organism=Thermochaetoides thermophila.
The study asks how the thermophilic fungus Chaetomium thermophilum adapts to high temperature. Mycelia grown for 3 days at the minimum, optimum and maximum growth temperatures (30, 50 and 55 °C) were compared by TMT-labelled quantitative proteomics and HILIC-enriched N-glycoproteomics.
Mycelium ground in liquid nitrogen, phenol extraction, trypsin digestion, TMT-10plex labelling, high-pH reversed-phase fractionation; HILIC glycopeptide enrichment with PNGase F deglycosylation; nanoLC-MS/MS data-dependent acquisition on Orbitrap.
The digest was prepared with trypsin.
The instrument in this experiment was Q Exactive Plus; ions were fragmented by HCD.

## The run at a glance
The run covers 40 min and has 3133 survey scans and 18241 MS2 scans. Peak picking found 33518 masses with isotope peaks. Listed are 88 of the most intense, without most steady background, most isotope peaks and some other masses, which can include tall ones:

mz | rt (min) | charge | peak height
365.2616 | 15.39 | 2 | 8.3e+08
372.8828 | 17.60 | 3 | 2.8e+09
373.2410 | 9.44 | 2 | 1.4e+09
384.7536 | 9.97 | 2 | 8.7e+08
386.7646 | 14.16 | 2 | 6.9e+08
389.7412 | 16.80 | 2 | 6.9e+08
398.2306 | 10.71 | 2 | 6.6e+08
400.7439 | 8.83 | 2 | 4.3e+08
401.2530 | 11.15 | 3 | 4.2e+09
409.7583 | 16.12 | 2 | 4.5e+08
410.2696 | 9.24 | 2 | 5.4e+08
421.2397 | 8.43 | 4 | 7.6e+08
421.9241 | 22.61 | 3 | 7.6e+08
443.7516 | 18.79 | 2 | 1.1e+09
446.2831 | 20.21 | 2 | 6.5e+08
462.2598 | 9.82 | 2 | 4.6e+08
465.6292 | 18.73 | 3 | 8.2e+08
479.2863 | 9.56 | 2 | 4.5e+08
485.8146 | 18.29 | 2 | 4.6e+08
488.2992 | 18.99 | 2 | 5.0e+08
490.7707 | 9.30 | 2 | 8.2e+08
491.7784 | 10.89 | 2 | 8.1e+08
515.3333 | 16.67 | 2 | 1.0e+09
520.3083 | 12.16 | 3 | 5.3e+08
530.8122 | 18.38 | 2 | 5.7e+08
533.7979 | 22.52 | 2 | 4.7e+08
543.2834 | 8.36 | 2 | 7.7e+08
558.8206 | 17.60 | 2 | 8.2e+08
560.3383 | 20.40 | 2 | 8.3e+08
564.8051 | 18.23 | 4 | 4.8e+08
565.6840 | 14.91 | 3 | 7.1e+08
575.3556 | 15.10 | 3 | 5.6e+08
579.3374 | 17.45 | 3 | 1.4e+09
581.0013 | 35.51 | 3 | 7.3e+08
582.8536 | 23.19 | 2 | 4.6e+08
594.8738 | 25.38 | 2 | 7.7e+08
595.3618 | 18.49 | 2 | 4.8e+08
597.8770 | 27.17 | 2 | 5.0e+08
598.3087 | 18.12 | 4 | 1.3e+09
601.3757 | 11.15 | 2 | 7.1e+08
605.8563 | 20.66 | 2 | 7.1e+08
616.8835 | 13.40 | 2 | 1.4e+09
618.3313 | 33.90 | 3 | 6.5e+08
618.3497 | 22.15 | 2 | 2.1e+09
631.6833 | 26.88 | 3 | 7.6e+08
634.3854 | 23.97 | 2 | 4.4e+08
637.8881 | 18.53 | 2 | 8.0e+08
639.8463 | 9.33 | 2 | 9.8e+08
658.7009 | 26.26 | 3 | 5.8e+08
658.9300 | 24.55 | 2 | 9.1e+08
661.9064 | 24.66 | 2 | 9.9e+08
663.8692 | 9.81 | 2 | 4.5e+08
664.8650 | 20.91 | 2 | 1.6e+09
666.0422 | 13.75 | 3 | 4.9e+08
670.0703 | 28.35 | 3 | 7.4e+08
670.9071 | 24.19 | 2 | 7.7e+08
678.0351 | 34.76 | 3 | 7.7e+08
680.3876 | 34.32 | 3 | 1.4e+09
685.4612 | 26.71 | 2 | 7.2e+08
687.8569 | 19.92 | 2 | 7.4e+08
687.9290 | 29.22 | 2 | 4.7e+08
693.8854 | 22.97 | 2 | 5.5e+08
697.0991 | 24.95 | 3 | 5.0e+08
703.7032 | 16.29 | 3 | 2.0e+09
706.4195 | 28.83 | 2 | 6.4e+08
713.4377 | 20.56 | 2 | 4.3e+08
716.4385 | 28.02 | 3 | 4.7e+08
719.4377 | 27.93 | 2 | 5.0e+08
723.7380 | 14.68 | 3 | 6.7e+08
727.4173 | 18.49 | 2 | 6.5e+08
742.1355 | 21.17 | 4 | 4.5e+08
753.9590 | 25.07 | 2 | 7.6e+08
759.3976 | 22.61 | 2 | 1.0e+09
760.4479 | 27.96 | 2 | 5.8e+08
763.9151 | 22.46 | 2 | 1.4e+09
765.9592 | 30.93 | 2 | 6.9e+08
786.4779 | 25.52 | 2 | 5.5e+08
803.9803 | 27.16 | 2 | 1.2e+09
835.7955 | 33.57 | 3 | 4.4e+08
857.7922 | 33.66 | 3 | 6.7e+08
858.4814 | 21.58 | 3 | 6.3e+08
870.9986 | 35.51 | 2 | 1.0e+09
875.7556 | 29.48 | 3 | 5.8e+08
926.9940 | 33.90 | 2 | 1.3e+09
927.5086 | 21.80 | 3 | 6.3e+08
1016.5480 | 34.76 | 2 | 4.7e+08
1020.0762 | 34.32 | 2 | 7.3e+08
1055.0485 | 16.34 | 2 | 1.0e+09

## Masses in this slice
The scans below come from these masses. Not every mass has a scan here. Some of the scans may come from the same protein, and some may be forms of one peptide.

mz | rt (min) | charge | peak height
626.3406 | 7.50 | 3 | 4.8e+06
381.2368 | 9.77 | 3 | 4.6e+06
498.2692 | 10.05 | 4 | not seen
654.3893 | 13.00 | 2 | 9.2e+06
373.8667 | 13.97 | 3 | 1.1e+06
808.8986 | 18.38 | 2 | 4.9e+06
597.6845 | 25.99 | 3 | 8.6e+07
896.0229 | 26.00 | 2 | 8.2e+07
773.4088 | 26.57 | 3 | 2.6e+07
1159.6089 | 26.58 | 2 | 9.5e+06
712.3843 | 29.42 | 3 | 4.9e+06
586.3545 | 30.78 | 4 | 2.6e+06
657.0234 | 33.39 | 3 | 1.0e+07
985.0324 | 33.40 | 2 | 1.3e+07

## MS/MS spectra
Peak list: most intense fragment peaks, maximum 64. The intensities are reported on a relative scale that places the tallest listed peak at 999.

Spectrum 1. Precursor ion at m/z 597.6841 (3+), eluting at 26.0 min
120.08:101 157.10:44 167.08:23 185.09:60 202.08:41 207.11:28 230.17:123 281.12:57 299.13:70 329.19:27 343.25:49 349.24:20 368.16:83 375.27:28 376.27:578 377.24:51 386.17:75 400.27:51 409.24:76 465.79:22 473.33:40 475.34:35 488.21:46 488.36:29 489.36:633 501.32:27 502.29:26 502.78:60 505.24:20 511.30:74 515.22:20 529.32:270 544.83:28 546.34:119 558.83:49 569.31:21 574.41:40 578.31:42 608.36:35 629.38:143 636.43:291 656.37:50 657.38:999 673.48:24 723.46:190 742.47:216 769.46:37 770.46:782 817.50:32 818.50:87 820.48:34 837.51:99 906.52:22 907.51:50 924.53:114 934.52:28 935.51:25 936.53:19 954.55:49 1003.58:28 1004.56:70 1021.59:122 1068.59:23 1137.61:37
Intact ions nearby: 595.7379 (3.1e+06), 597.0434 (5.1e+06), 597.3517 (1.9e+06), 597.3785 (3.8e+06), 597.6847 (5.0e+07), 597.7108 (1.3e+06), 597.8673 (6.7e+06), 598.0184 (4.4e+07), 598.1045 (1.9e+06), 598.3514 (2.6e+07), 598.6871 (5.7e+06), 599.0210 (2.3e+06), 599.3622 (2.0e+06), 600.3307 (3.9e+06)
Identified fragments: 657.38 -> b4, 770.46 -> b5, 489.36 -> y2, 376.27 -> y1, 636.43 -> y3, 529.32 -> b3, 742.47 -> a5, 723.46 -> y4, 629.38 -> a4, 230.17 -> whole tag, 1021.59 -> y7, 924.53 -> y6, 120.08 -> Imm-F, 837.51 -> y5, 386.17 -> int PSNS, 511.30 -> y7 2+, 299.13 -> int PSN, 1004.56 -> y7-NH3, 185.09 -> int PS, 502.78 -> y7-NH3 2+, 281.12 -> int PSN-H2O, 400.27 -> b2, 907.51 -> y6-NH3, 954.55 -> b7, 343.25 -> b1, 157.10 -> int PS-CO, 202.08 -> int SN, 1137.61 -> b9-H2O, 820.48 -> y5-NH3, 1003.58 -> y7-H2O, 501.32 -> a3, 502.29 -> y7-H2O 2+, 1068.59 -> b8, 167.08 -> int PS-H2O, 906.52 -> y6-H2O, 936.53 -> b7-H2O
Call: [TMT6plex]-LGEQLPSNSFIK[TMT6plex]
Certainty: 99%
Source protein: Phosphomannomutase (CTHT_0053830, G0SBJ8, Chaetomium thermophilum)

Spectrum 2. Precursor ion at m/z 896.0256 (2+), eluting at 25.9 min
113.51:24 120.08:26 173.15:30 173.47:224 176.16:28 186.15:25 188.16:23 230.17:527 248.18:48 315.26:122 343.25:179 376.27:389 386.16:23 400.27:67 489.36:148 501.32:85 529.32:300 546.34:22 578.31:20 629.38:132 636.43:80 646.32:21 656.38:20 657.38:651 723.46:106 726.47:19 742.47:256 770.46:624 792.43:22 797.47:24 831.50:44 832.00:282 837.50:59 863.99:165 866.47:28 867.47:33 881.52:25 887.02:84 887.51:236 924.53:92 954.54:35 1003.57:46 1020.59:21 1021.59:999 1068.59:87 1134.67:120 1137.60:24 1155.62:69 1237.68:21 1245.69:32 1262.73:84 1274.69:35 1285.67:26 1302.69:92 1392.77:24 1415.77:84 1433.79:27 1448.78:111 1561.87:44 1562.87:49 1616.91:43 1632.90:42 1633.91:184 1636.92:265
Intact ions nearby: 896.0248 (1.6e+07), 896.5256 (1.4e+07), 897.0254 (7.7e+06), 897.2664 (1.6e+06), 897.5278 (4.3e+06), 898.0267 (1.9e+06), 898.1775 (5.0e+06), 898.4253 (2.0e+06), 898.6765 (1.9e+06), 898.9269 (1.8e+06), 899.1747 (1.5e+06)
Same neutral mass as scan 1, at another charge and at about the same time. The peaks in common include that scan's b8, y1, y2, y3, y4, y5, y6 and y7.
Identified fragments: 1021.59 -> y7, 657.38 -> b4, 770.46 -> b5, 230.17 -> whole tag, 376.27 -> y1, 529.32 -> b3, 742.47 -> a5, 887.51 -> p-NH3 2+, 343.25 -> b1, 489.36 -> y2, 629.38 -> a4, 315.26 -> a1, 1134.67 -> y8, 1448.78 -> y11, 723.46 -> y4, 924.53 -> y6, 1302.69 -> b10, 1068.59 -> b8, 501.32 -> a3, 1262.73 -> y9, 887.02 -> p-H2O 2+, 1415.77 -> b11, 636.43 -> y3, 1155.62 -> b9, 400.27 -> b2, 837.50 -> y5, 1003.57 -> y7-H2O, 954.54 -> b7, 1274.69 -> a10, 1245.69 -> y9-NH3, 120.08 -> Imm-F, 1285.67 -> b10-NH3, 1137.60 -> b9-H2O, 386.16 -> int PSNS, 646.32 -> int PSNSFI
Call: [TMT6plex]-LGEQLPSNSFIK[TMT6plex]
Certainty: 99%
Source protein: Phosphomannomutase (CTHT_0053830, G0SBJ8, Chaetomium thermophilum)

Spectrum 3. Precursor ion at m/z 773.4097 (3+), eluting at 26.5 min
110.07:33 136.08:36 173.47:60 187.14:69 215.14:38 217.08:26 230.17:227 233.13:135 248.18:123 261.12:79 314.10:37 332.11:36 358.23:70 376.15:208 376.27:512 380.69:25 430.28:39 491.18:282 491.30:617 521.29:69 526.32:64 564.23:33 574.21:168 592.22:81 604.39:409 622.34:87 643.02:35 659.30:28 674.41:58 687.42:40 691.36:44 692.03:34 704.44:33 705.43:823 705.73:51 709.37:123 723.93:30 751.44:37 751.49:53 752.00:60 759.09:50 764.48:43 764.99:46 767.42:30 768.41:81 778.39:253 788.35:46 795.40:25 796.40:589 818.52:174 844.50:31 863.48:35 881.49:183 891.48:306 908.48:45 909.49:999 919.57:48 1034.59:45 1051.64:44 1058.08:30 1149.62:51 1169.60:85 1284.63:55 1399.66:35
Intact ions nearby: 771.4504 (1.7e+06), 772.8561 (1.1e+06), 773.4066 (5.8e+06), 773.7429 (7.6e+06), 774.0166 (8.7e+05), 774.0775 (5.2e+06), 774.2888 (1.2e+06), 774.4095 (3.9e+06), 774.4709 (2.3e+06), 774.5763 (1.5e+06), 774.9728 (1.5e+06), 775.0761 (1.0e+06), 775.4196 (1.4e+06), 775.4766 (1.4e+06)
Identified fragments: 909.49 -> b6, 705.43 -> y4, 491.30 -> y2, 796.40 -> b5, 376.27 -> y1, 604.39 -> y3, 891.48 -> b6-H2O, 491.18 -> int PYDD, 778.39 -> b5-H2O, 230.17 -> whole tag, 376.15 -> int PYD, 881.49 -> a6, 818.52 -> y5, 233.13 -> int PY-CO, 709.37 -> b4, 622.34 -> b3, 1169.60 -> b8, 592.22 -> int PYDDT, 768.41 -> a5, 261.12 -> int PY, 358.23 -> b1, 521.29 -> b2, 187.14 -> int TL-CO, 1284.63 -> b9, 1149.62 -> y8, 919.57 -> y6, 1034.59 -> y7, 691.36 -> b4-H2O, 687.42 -> y4-H2O, 215.14 -> int TL, 314.10 -> int DDT-H2O, 332.11 -> int DDT, 136.08 -> Imm-Y, 1399.66 -> b10, 217.08 -> int DT
Call: [TMT6plex]-QYTSSLPYDDTLTLDK[TMT6plex]
Certainty: 99%
Source protein: Alkaline phosphatase (CTHT_0027060, G0S6W0, Chaetomium thermophilum)

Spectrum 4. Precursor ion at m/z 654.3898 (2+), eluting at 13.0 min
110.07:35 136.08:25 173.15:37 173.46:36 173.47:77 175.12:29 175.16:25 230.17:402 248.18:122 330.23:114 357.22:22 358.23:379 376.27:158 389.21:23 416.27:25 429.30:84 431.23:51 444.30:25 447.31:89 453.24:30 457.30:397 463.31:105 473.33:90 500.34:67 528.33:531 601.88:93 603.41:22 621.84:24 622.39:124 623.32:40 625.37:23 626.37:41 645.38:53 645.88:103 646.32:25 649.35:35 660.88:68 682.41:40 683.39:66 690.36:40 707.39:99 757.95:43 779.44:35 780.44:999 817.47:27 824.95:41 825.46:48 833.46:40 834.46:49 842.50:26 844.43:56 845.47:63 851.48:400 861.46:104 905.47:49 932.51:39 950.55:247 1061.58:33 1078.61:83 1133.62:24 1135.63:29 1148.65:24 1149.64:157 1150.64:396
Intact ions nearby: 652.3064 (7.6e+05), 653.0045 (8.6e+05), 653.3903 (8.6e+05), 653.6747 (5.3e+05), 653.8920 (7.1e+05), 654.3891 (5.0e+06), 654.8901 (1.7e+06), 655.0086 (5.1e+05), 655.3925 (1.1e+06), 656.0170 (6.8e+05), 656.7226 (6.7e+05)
Identified fragments: 780.44 -> y5, 528.33 -> b3, 230.17 -> whole tag, 851.48 -> y6, 457.30 -> b2, 358.23 -> b1, 950.55 -> y7, 376.27 -> y1, 330.23 -> a1, 463.31 -> y2, 645.88 -> p-NH3 2+, 429.30 -> a2, 500.34 -> a3, 683.39 -> y4, 845.47 -> b6, 645.38 -> p-H2O 2+, 626.37 -> y3, 682.41 -> b5, 932.51 -> b7, 817.47 -> a6, 136.08 -> Imm-Y
Call: [TMT6plex]-QVAPGYSK[TMT6plex]
Certainty: 99%
Source protein: LCCL domain-containing protein (CTHT_0017330, G0S2I3, Chaetomium thermophilum)

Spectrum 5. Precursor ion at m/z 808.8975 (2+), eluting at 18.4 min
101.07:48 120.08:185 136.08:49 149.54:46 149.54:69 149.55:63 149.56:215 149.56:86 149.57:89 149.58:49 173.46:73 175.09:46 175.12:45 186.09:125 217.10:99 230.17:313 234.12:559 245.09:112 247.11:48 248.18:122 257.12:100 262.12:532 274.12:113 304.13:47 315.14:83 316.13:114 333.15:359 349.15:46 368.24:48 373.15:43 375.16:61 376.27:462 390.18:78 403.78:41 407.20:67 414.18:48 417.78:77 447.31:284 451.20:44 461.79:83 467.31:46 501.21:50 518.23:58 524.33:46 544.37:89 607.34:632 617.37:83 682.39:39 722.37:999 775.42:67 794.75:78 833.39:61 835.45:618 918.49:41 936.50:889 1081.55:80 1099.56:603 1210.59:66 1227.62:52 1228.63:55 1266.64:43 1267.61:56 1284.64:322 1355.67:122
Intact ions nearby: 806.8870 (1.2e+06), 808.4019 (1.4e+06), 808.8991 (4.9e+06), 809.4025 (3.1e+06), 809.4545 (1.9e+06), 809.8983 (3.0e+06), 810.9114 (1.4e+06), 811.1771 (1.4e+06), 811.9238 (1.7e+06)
Identified fragments: 722.37 -> y4, 936.50 -> y6, 607.34 -> y3, 835.45 -> y5, 1099.56 -> y7, 234.12 -> a2, 262.12 -> b2, 376.27 -> y1, 333.15 -> b3, 1284.64 -> y9, 230.17 -> whole tag, 447.31 -> y2, 120.08 -> Imm-F, 186.09 -> int GQ, 1355.67 -> y10, 316.13 -> b3-NH3, 245.09 -> b2-NH3, 257.12 -> int AGQ, 315.14 -> b3-H2O, 1081.55 -> y7-H2O, 390.18 -> b4, 1210.59 -> y8-NH3, 518.23 -> b5, 1267.61 -> y9-NH3, 1228.63 -> y8 iso1, 1227.62 -> y8, 501.21 -> b5-NH3, 136.08 -> Imm-Y, 101.07 -> Imm-Q, 349.15 -> int GQY, 1266.64 -> y9-H2O, 373.15 -> b4-NH3, 918.49 -> y6-H2O
Call: NFAGQYTIDC[Carbamidomethyl]AK[TMT6plex]
Certainty: 99%
Source protein: Aspartic-type endopeptidase-like protein (CTHT_0016370, G0S288, Chaetomium thermophilum)

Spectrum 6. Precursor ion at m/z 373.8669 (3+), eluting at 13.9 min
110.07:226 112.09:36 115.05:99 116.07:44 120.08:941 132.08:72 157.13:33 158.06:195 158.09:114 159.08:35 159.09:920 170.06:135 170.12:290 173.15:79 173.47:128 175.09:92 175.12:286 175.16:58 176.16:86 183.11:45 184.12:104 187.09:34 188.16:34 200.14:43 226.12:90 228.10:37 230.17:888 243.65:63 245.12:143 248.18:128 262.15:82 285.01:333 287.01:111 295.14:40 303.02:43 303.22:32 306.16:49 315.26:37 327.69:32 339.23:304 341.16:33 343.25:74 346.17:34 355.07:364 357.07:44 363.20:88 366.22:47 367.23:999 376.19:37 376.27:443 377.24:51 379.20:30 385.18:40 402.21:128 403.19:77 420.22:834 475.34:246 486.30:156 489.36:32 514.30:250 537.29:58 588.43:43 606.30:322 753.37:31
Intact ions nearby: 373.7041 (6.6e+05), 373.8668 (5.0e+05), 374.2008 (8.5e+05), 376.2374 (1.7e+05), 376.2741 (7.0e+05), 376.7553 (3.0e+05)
Identified fragments: 367.23 -> b1, 120.08 -> Imm-F, 159.09 -> Imm-W, 230.17 -> whole tag, 420.22 -> y4, 606.30 -> y5, 339.23 -> a1, 175.12 -> y1, 514.30 -> b2, 110.07 -> Imm-H, 486.30 -> a2, 245.12 -> y2-NH3, 402.21 -> y4-H2O, 158.09 -> y1-NH3, 184.12 -> b1 2+, 363.20 -> y3, 262.15 -> y2, 403.19 -> y4-NH3, 295.14 -> y5-NH3 2+, 112.09 -> Imm-R-NH3, 159.08 -> int GT, 346.17 -> y3-NH3, 753.37 -> y6, 379.20 -> b4 2+
Call: [TMT6plex]-HFWGTSR
Certainty: 99%
Source protein: Alkaline phosphatase (CTHT_0027060, G0S6W0, Chaetomium thermophilum)

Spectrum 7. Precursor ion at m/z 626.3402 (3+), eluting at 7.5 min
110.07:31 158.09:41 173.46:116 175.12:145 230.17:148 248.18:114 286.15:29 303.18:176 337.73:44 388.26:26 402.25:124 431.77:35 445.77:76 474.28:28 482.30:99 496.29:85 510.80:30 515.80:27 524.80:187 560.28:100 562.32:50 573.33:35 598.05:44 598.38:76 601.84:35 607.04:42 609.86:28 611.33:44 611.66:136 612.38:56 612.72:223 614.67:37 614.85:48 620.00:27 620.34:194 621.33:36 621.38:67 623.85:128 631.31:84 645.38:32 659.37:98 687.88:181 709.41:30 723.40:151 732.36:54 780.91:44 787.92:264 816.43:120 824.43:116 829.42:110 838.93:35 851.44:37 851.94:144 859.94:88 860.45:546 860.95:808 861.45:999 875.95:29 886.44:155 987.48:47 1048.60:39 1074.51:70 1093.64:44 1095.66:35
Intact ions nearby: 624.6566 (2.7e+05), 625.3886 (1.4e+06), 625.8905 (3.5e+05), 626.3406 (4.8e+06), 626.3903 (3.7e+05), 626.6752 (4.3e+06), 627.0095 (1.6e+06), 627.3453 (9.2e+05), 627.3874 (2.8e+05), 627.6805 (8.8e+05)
Identified fragments: 787.92 -> b12 2+, 620.34 -> p-H2O 3+, 524.80 -> b6 2+, 687.88 -> b10 2+, 303.18 -> y3, 886.44 -> y10, 723.40 -> b11 2+, 230.17 -> whole tag, 175.12 -> y1, 851.94 -> b14 2+, 623.85 -> b8 2+, 402.25 -> b3 2+, 816.43 -> b13 2+, 829.42 -> y9, 560.28 -> y6, 659.37 -> b9 2+, 496.29 -> b5 2+, 631.31 -> y7, 445.77 -> b4 2+, 1074.51 -> y12, 732.36 -> y8, 614.85 -> b8-H2O 2+, 987.48 -> y11, 337.73 -> b2 2+, 780.91 -> y14 2+, 158.09 -> y1-NH3, 1048.60 -> b6, 573.33 -> b7 2+, 286.15 -> y3-NH3, 515.80 -> b6-H2O 2+
Call: [TMT6plex]-SK[TMT6plex]ESTGPTAGAEGAR
Certainty: 99%
Source protein: WD40 repeat-containing protein (CTHT_0004660, G0RXX8, Chaetomium thermophilum)

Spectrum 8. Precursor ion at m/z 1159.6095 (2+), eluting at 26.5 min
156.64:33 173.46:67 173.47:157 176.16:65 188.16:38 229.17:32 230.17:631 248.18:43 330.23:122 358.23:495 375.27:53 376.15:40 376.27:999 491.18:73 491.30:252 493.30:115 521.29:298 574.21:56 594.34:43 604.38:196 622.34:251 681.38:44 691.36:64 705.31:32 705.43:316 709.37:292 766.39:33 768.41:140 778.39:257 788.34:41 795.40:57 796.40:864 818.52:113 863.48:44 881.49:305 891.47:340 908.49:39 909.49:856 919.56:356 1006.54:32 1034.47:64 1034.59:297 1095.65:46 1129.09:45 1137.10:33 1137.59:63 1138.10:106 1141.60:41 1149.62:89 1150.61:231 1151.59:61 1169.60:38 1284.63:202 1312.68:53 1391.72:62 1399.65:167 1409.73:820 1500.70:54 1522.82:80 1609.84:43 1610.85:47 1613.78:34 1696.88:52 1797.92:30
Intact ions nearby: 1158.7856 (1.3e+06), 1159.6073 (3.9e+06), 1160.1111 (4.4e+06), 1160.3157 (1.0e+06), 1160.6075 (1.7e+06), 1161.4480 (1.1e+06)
Same neutral mass as scan 3, at another charge and at about the same time. Shared peaks include that scan's y1, y2, y3, y4, y5, y6, y7 and y8.
Identified fragments: 376.27 -> y1, 796.40 -> b5, 909.49 -> b6, 1409.73 -> y10, 230.17 -> whole tag, 358.23 -> b1, 919.56 -> y6, 891.47 -> b6-H2O, 705.43 -> y4, 881.49 -> a6, 521.29 -> b2, 1034.59 -> y7, 709.37 -> b4, 778.39 -> b5-H2O, 491.30 -> y2, 622.34 -> b3, 1150.61 -> p-H2O 2+, 1284.63 -> b9, 604.38 -> y3, 1399.65 -> b10, 768.41 -> a5, 330.23 -> a1, 493.30 -> a2, 818.52 -> y5, 1149.62 -> y8, 1522.82 -> y11, 491.18 -> int PYDD, 691.36 -> b4-H2O, 1391.72 -> y10-H2O, 1151.59 -> b8-H2O, 1500.70 -> b11, 1312.68 -> y9, 1696.88 -> y13, 1610.85 -> y12 iso1, 681.38 -> a4, 594.34 -> a3, 1609.84 -> y12, 1141.60 -> a8, 376.15 -> int PYD, 1169.60 -> b8, 1613.78 -> b12, 705.31 -> int PYDDTL, 1006.54 -> b7, 1797.92 -> y14
Call: [TMT6plex]-QYTSSLPYDDTLTLDK[TMT6plex]
Certainty: 99%
Source protein: Alkaline phosphatase (CTHT_0027060, G0S6W0, Chaetomium thermophilum)

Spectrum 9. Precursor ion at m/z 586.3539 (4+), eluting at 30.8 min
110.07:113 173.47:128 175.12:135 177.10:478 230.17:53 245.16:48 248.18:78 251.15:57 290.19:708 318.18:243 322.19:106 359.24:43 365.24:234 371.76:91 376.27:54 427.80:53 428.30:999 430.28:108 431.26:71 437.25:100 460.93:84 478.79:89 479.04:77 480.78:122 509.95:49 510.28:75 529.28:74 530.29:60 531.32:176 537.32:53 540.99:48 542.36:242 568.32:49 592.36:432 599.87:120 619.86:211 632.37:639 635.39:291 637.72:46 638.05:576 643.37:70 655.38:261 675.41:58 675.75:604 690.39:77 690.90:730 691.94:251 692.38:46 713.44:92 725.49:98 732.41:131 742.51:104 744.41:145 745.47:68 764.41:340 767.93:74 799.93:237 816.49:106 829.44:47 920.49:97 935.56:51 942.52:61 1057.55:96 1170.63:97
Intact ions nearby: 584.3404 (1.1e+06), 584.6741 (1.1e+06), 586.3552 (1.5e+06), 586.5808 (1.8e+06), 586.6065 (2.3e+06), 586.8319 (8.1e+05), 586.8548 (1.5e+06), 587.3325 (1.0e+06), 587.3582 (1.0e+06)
Identified fragments: 428.30 -> y5 2+, 635.39 -> y9 2+, 691.94 -> y10 2+, 542.36 -> y7 2+, 744.41 -> b10 2+, 175.12 -> y1, 480.78 -> b5 2+, 599.87 -> y8 2+, 110.07 -> Imm-H, 742.51 -> y4, 725.49 -> y4-NH3, 371.76 -> y4 2+, 230.17 -> whole tag, 537.32 -> b6 2+
Call: [TMT6plex]-FILH[Carbamidomethyl]YIADLDIPIK[TMT6plex]R
Certainty: 70%
Runners-up: something else (30%)
Source protein: Phosphomannomutase (CTHT_0053830, G0SBJ8, Chaetomium thermophilum), if the peptide is right

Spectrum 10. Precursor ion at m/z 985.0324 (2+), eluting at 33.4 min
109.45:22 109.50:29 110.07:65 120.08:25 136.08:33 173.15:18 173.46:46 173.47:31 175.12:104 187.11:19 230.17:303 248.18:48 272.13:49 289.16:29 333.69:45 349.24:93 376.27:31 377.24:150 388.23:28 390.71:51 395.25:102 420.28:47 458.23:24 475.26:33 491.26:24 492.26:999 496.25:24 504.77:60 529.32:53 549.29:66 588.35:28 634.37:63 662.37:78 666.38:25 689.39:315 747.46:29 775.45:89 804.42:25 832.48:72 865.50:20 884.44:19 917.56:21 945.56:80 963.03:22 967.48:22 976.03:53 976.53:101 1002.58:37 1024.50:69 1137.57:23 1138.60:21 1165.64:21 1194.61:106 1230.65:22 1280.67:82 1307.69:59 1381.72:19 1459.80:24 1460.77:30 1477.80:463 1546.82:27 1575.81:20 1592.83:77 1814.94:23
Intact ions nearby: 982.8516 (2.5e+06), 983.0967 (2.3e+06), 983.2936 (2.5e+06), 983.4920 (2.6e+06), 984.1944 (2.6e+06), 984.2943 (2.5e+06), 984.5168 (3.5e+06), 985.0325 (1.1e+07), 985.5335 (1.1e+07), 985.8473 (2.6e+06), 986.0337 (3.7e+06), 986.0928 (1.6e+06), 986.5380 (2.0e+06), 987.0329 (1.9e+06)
Identified fragments: 492.26 -> b2, 1477.80 -> y14, 689.39 -> y6, 230.17 -> whole tag, 377.24 -> b1, 1194.61 -> y11, 175.12 -> y1, 976.53 -> p-NH3 2+, 349.24 -> a1, 775.45 -> b5, 1280.67 -> b10, 945.56 -> b7, 662.37 -> b4, 1592.83 -> y15, 832.48 -> b6, 1024.50 -> y9, 549.29 -> b3, 634.37 -> a4, 1307.69 -> y12, 976.03 -> p-H2O 2+, 272.13 -> y2-NH3, 1002.58 -> b8, 136.08 -> Imm-Y, 475.26 -> y4, 1460.77 -> y14-NH3, 289.16 -> y2, 747.46 -> a5, 588.35 -> y5, 388.23 -> y3, 804.42 -> y7, 120.08 -> Imm-F, 458.23 -> y4-NH3, 967.48 -> y8, 1165.64 -> b9, 917.56 -> a7, 1575.81 -> y15-NH3, 187.11 -> int SV, 1381.72 -> b11
Call: [TMT6plex]-FDGILGLGYDTISVNR
Certainty: 99%
Source protein: Aspartic-type endopeptidase-like protein (CTHT_0016370, G0S288, Chaetomium thermophilum)

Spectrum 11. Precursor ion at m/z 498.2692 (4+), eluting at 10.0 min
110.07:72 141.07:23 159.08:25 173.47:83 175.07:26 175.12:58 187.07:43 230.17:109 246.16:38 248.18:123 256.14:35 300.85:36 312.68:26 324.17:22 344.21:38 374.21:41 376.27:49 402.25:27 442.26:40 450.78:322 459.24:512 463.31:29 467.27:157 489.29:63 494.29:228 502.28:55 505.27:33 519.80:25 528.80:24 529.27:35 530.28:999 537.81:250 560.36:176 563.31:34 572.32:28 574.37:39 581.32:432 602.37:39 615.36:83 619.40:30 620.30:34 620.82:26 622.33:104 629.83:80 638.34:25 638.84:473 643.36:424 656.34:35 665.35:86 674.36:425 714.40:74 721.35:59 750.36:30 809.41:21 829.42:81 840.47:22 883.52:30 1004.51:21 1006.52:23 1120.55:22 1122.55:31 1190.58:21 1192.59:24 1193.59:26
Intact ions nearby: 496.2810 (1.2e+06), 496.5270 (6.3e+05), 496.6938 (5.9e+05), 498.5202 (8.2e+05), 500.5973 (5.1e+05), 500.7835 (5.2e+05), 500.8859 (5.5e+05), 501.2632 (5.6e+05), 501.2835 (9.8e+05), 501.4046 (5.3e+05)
Identified fragments: 530.28 -> b3, 459.24 -> b2, 638.84 -> y10 2+, 581.32 -> y9 2+, 674.36 -> y11 2+, 643.36 -> b4, 450.78 -> y6 2+, 537.81 -> y8 2+, 494.29 -> y7 2+, 560.36 -> y3, 230.17 -> whole tag, 665.35 -> y11-H2O 2+, 615.36 -> a4, 829.42 -> b6, 629.83 -> y10-H2O 2+, 714.40 -> b5, 502.28 -> a3, 376.27 -> y1, 187.07 -> int DA, 442.26 -> y6-NH3 2+, 344.21 -> b1, 300.85 -> y6 3+, 883.52 -> y6-NH3, 463.31 -> y2, 572.32 -> y9-H2O 2+, 402.25 -> y5 2+, 175.07 -> int SS, 159.08 -> int DA-CO, 528.80 -> y8-H2O 2+
Call: [TMT6plex]-NDAIADSSSPSRPSK[TMT6plex]
Certainty: 99%
Source protein: Putative fork head protein (CTHT_0027300, G0S6Y3, Chaetomium thermophilum)

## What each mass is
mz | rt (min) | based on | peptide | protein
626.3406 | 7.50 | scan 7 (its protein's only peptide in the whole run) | [TMT6plex]-SK[TMT6plex]ESTGPTAGAEGAR | WD40 repeat-containing protein (G0RXX8) (rests on one peptide)
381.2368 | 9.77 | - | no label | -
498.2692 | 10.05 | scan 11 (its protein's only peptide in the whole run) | [TMT6plex]-NDAIADSSSPSRPSK[TMT6plex] | Putative fork head protein (G0S6Y3) (rests on one peptide)
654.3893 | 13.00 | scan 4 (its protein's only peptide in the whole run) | [TMT6plex]-QVAPGYSK[TMT6plex] | LCCL domain-containing protein (G0S2I3) (rests on one peptide)
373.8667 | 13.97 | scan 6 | [TMT6plex]-HFWGTSR | Alkaline phosphatase (G0S6W0)
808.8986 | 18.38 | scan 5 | NFAGQYTIDC[Carbamidomethyl]AK[TMT6plex] | Aspartic-type endopeptidase-like protein (G0S288)
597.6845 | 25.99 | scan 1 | [TMT6plex]-LGEQLPSNSFIK[TMT6plex] | Phosphomannomutase (G0SBJ8)
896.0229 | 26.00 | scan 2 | [TMT6plex]-LGEQLPSNSFIK[TMT6plex] | Phosphomannomutase (G0SBJ8)
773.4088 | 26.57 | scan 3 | [TMT6plex]-QYTSSLPYDDTLTLDK[TMT6plex] | Alkaline phosphatase (G0S6W0)
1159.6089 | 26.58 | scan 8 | [TMT6plex]-QYTSSLPYDDTLTLDK[TMT6plex] | Alkaline phosphatase (G0S6W0)
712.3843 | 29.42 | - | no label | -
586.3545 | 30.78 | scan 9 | [TMT6plex]-FILH[Carbamidomethyl]YIADLDIPIK[TMT6plex]R (uncertain) | Phosphomannomutase (G0SBJ8), if the peptide is right
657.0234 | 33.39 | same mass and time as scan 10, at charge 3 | [TMT6plex]-FDGILGLGYDTISVNR | Aspartic-type endopeptidase-like protein (G0S288)
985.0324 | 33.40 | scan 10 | [TMT6plex]-FDGILGLGYDTISVNR | Aspartic-type endopeptidase-like protein (G0S288)

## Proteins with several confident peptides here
- Scans 3, 6 and 8: 2 peptides of Alkaline phosphatase (CTHT_0027060, G0S6W0, Chaetomium thermophilum). These scans cover residues 708-730 of its 1143 residues.
- Scans 5 and 10: 2 peptides of Aspartic-type endopeptidase-like protein (CTHT_0016370, G0S288, Chaetomium thermophilum). These scans cover residues 189-204 and 310-321 of its 396 residues.